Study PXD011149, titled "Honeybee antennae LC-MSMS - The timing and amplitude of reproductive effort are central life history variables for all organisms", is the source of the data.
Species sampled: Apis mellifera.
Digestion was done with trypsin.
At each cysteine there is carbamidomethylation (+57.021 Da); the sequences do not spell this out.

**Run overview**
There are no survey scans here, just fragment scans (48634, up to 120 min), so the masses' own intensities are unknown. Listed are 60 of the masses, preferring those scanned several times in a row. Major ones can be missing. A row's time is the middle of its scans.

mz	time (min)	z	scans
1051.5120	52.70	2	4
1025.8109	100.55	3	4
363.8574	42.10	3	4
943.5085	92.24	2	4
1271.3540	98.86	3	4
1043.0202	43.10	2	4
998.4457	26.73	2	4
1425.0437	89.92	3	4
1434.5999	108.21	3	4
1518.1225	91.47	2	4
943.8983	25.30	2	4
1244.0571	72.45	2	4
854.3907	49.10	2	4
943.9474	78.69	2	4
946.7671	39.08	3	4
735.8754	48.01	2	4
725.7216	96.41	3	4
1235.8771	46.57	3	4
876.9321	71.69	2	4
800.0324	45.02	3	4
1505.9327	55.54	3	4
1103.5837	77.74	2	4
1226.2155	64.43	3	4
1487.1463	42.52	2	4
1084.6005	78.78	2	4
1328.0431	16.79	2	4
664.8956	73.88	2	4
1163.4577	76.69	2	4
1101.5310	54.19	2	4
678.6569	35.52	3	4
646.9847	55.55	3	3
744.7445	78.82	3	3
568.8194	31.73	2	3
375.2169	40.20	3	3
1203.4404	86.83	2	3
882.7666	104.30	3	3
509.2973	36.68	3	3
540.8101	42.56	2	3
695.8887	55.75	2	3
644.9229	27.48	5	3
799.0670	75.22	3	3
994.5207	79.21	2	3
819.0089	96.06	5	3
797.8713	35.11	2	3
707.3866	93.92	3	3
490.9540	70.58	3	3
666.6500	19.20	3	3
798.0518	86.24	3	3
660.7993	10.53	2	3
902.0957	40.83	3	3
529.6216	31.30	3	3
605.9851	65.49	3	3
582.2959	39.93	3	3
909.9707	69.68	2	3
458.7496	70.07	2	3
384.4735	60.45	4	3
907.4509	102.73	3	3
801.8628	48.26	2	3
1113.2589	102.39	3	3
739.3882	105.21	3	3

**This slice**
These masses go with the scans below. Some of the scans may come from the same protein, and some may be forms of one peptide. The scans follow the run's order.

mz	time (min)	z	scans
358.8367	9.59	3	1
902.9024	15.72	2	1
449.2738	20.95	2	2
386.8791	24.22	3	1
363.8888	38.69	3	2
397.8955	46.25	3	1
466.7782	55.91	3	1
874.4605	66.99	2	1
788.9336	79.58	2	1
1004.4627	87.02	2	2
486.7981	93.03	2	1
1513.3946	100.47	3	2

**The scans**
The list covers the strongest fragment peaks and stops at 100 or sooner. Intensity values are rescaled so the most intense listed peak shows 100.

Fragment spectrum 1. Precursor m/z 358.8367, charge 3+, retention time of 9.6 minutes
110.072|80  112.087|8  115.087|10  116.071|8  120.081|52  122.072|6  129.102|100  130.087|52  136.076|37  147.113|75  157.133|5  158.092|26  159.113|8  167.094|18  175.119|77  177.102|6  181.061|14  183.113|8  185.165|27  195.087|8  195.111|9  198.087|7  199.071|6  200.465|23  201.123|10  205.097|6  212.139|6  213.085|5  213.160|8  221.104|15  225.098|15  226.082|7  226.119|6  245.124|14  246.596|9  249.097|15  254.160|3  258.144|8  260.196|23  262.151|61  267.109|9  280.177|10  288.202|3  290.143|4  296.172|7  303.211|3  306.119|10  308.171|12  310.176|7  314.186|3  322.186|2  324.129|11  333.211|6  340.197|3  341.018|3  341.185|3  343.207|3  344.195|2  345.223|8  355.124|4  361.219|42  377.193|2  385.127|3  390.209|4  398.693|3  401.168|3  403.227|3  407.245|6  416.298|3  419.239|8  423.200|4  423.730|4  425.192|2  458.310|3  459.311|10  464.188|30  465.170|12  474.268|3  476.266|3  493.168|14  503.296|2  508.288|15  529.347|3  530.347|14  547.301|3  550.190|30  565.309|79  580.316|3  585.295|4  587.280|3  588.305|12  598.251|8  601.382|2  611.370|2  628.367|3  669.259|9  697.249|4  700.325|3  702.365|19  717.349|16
Leading candidate: QDEHGFVSR
Confidence in the match: very strong
Close rivals: none found
Source protein: Protein lethal(2)essential for life (LOC410857, A0A7M7LSK0)
Interpreted peaks:
mz,ion
175.12,y1
262.15,y2
361.22,y3
508.29,y4
565.31,y5
702.37,y6
158.09,y1-17
245.12,y2-17
343.21,y3-18
344.20,y3-17
547.30,y5-18
226.08,b2-18
355.12,b3-18
493.17,b4-17
246.60,b4-18^2+
550.19,b5-17
306.12,int(EHG-18)
324.13,int(EHG)
110.07,imm. H
112.09,imm. R-17
120.08,imm. F

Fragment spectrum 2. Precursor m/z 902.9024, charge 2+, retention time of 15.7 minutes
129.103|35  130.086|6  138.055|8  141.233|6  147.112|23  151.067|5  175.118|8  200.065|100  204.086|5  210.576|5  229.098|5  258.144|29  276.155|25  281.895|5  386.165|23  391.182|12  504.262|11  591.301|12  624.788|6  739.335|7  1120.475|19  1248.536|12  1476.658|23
Leading candidate: VNDPMKNDDNASIDEK
Confidence in the match: very strong
Close rivals: none found
Source protein: Very long-chain specific acyl-CoA dehydrogenase, mitochondrial (LOC412025, A0A7M7GP99)
Interpreted peaks:
mz,ion
147.11,y1
276.16,y2
391.18,y3
504.26,y4
591.30,y5
1120.48,y10
624.79,y11^2+
1476.66,y13
129.10,y1-18
130.09,y1-17
258.14,y2-18
229.10,int(PM)

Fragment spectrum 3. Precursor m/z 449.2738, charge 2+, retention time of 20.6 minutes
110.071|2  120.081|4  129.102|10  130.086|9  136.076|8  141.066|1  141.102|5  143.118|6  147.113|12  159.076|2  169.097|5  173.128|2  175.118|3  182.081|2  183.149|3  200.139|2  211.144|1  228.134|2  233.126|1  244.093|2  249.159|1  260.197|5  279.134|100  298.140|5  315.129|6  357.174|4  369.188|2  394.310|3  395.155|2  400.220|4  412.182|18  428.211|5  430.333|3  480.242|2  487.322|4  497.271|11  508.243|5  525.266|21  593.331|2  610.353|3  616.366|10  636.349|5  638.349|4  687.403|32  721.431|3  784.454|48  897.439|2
Leading candidate: IPAENIIK
Confidence in the match: very strong
Close rivals: none found
Source protein: Very long-chain specific acyl-CoA dehydrogenase, mitochondrial (LOC412025, A0A7M7GP99)
Interpreted peaks:
mz,ion
147.11,y1
260.20,y2
487.32,y4
616.37,y5
687.40,y6
784.45,y7
211.14,b2
525.27,b5
638.35,b6
129.10,y1-18
130.09,y1-17
508.24,b5-17
183.15,a2
497.27,a5
610.35,a6
298.14,int(PAE)
315.13,int(AEN)
357.17,int(ENI)
412.18,int(PAEN)
428.21,int(AENI)

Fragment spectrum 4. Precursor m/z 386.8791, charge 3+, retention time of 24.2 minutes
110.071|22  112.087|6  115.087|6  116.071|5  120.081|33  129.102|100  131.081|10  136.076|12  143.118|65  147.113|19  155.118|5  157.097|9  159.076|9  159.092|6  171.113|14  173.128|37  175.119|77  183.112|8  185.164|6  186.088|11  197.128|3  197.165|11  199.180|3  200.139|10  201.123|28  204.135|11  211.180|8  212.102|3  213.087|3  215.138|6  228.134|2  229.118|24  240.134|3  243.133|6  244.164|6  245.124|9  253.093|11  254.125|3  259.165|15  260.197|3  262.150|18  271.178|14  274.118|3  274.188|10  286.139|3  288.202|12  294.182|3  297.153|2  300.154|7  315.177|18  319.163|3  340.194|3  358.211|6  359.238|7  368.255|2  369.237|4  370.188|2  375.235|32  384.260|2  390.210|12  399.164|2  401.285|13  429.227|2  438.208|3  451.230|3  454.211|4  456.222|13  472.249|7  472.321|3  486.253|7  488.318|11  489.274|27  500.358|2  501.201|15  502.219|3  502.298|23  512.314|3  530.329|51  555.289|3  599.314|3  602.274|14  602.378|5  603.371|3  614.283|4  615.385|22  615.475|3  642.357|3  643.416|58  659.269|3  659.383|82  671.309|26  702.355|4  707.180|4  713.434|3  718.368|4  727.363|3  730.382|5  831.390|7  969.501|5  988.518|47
Leading candidate: GLNRDDLLSR
Confidence in the match: very strong
Close rivals: none found
Source protein: Protein lethal(2)essential for life (LOC410857, A0A7M7LSK0)
Interpreted peaks:
mz,ion
175.12,y1
262.15,y2
375.24,y3
488.32,y4
718.37,y6
988.52,y8
171.11,b2
671.31,b6
245.12,y2-17
358.21,y3-17
429.23,y7-17^2+
486.25,y8-17^2+
143.12,a2
501.20,int(NRDD)
112.09,imm. R-17

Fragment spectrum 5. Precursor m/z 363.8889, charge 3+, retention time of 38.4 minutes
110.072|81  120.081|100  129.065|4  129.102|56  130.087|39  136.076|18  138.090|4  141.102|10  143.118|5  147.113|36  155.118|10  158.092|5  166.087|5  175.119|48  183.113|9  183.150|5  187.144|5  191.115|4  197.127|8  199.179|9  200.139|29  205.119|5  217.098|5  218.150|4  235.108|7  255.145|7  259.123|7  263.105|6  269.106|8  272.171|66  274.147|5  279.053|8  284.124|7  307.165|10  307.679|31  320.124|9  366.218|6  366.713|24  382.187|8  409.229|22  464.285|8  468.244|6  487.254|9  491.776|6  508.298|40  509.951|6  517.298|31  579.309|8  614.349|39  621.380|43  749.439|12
Leading candidate: NLIQLVHPR
Confidence in the match: very strong
Close rivals: none found
Source protein: Very long-chain specific acyl-CoA dehydrogenase, mitochondrial (LOC412025, A0A7M7GP99)
Interpreted peaks:
mz,ion
175.12,y1
272.17,y2
409.23,y3
205.12,y3^2+
508.30,y4
621.38,y5
749.44,y6
158.09,y1-17
255.15,y2-17
366.71,y6-17^2+
200.14,a2
110.07,imm. H

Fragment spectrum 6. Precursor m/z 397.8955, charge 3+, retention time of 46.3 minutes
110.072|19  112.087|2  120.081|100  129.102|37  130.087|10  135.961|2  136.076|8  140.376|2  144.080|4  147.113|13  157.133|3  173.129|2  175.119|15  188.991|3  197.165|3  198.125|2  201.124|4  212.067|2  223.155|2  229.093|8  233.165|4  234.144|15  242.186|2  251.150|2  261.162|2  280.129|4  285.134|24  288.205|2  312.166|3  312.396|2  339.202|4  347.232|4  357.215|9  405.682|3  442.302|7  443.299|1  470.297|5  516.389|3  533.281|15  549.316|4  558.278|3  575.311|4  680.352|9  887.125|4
Leading candidate: KLDIFNNLSK
Confidence in the match: very strong
Close rivals: none found
Source protein: Very long-chain specific acyl-CoA dehydrogenase, mitochondrial (LOC412025, A0A7M7GP99)
Interpreted peaks:
mz,ion
147.11,y1
234.14,y2
347.23,y3
575.31,y5
242.19,b2
357.22,b3
470.30,b4
129.10,y1-18
130.09,y1-17
558.28,y5-17
339.20,b3-18
442.30,a4
173.13,int(LS-28)
201.12,int(LS)
229.09,int(NN)
120.08,imm. F

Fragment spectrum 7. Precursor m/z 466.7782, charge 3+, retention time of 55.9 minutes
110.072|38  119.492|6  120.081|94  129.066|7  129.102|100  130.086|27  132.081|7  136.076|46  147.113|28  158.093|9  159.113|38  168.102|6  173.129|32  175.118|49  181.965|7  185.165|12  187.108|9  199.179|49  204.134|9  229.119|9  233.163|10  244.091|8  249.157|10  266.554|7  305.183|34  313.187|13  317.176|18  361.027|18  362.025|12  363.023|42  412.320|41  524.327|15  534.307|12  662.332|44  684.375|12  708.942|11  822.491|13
Leading candidate: no reliable match

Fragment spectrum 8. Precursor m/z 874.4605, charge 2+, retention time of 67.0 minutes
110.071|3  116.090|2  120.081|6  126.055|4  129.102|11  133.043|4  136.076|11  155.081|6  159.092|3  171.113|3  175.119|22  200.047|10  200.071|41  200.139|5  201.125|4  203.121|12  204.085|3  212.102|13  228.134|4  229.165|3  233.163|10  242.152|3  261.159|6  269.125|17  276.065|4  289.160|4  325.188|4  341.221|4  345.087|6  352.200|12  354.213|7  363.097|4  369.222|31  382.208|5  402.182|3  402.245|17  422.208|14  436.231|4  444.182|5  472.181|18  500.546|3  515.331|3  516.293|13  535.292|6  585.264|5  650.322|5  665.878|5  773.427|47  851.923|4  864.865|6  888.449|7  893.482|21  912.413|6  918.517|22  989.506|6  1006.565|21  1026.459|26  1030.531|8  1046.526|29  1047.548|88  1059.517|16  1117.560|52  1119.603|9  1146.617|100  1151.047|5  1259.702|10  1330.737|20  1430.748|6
Leading candidate: YGPGNIVEQQFILNR
Confidence in the match: very strong
Close rivals: none found
Source protein: Very long-chain specific acyl-CoA dehydrogenase, mitochondrial (LOC412025, A0A7M7GP99)
Interpreted peaks:
mz,ion
175.12,y1
289.16,y2
402.25,y3
515.33,y4
918.52,y7
1047.55,y8
1146.62,y9
1259.70,y10
1430.75,y12
773.43,y6-17
1030.53,y8-17
472.18,b5-17
585.26,b6-17
155.08,int(GP)
200.14,int(NI-28)
212.10,int(GPG)
228.13,int(NI)
233.16,int(FI-28)
261.16,int(FI)
269.13,int(PGN)
382.21,int(PGNI)
120.08,imm. F
136.08,imm. Y

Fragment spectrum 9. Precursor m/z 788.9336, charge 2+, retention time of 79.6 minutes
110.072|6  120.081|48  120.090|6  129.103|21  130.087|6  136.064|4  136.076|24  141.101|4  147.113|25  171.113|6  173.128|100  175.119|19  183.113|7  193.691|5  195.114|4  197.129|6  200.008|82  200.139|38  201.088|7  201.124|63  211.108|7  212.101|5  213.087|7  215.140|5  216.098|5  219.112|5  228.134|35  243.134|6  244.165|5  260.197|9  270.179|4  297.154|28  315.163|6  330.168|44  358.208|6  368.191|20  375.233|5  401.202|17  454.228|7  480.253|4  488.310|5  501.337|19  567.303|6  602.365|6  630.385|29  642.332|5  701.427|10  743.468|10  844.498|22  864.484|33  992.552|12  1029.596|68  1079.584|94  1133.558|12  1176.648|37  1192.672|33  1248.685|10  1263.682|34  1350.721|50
Leading candidate: SIEAFGQTIEGAIIK
Confidence in the match: very strong
Close rivals: none found
Source protein: Very long-chain specific acyl-CoA dehydrogenase, mitochondrial (LOC412025, A0A7M7GP99)
Interpreted peaks:
mz,ion
147.11,y1
260.20,y2
501.34,y5
630.39,y6
743.47,y7
844.50,y8
1029.60,y10
1176.65,y11
201.12,b2
330.17,b3
401.20,b4
1133.56,b11
129.10,y1-18
130.09,y1-17
183.11,b2-18
173.13,a2
197.13,int(TI-18)
201.09,int(EA)
215.14,int(TI)
219.11,int(AF)
243.13,int(IE)
120.08,imm. F

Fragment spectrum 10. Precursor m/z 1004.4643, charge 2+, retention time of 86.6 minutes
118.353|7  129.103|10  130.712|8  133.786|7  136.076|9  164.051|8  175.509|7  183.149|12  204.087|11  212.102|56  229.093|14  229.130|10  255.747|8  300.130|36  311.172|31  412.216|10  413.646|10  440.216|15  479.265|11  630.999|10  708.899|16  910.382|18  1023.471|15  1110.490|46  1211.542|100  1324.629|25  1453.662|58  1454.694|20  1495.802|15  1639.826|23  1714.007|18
Leading candidate: DEPNVEITSLEEEFGSGR
Confidence in the match: strong
Close rivals: none found
Source protein: Uncharacterized protein LOC409502 (LOC409502, A0A7M7MUM2)
Interpreted peaks:
mz,ion
910.38,y8
1023.47,y9
1110.49,y10
1211.54,y11
1324.63,y12
1453.66,y13
212.10,int(PN)

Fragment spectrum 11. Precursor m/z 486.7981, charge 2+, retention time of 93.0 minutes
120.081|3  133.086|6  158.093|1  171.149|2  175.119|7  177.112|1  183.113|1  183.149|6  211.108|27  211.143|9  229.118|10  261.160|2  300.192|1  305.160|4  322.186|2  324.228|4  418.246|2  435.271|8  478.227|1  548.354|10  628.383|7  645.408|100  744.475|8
Leading candidate: (+42.01)-SVVPLIFR
Confidence in the match: very strong
Close rivals: none found
Source protein: Protein lethal(2)essential for life (LOC410857, A0A7M7LSK0)
Interpreted peaks:
mz,ion
175.12,y1
322.19,y2
435.27,y3
548.35,y4
645.41,y5
744.48,y6
229.12,b2
158.09,y1-17
305.16,y2-17
418.25,y3-17
628.38,y5-17
211.11,b2-18
300.19,a3
183.15,int(PL-28)
211.14,int(PL)
261.16,int(IF)
324.23,int(PLI)
120.08,imm. F

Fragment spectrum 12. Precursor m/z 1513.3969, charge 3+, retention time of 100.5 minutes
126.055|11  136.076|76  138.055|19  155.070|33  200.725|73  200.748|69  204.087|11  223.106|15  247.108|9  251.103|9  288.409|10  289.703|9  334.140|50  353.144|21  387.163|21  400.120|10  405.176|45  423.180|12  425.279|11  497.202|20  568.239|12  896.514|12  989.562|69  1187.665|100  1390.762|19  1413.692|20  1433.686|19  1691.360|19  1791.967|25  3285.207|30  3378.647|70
Leading candidate: no reliable match

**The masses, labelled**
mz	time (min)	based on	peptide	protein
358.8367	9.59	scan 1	QDEHGFVSR	Protein lethal(2)essential for life (A0A7M7LSK0)
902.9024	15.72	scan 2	VNDPMKNDDNASIDEK	Very long-chain specific acyl-CoA dehydrogenase, mitochondrial (A0A7M7GP99)
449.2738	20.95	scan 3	IPAENIIK	Very long-chain specific acyl-CoA dehydrogenase, mitochondrial (A0A7M7GP99)
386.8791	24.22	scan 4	GLNRDDLLSR	Protein lethal(2)essential for life (A0A7M7LSK0)
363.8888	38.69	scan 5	NLIQLVHPR	Very long-chain specific acyl-CoA dehydrogenase, mitochondrial (A0A7M7GP99)
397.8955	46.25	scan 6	KLDIFNNLSK	Very long-chain specific acyl-CoA dehydrogenase, mitochondrial (A0A7M7GP99)
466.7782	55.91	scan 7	unknown	-
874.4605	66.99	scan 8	YGPGNIVEQQFILNR	Very long-chain specific acyl-CoA dehydrogenase, mitochondrial (A0A7M7GP99)
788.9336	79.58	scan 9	SIEAFGQTIEGAIIK	Very long-chain specific acyl-CoA dehydrogenase, mitochondrial (A0A7M7GP99)
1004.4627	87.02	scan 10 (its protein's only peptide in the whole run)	DEPNVEITSLEEEFGSGR	Uncharacterized protein LOC409502 (A0A7M7MUM2) (rests on one peptide)
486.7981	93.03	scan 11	(+42.01)-SVVPLIFR	Protein lethal(2)essential for life (A0A7M7LSK0)
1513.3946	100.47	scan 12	unknown	-

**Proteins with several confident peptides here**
- Scans 1, 4 and 11: 3 peptides of Protein lethal(2)essential for life (LOC410857, A0A7M7LSK0). These scans cover residues 2-9, 30-39 and 116-124 of its 191 residues.
- Scans 2, 3, 5, 6, 8 and 9: 6 peptides of Very long-chain specific acyl-CoA dehydrogenase, mitochondrial (LOC412025, A0A7M7GP99). These scans cover residues 96-111, 296-303, 499-507, 518-547 and 603-612 of its 631 residues.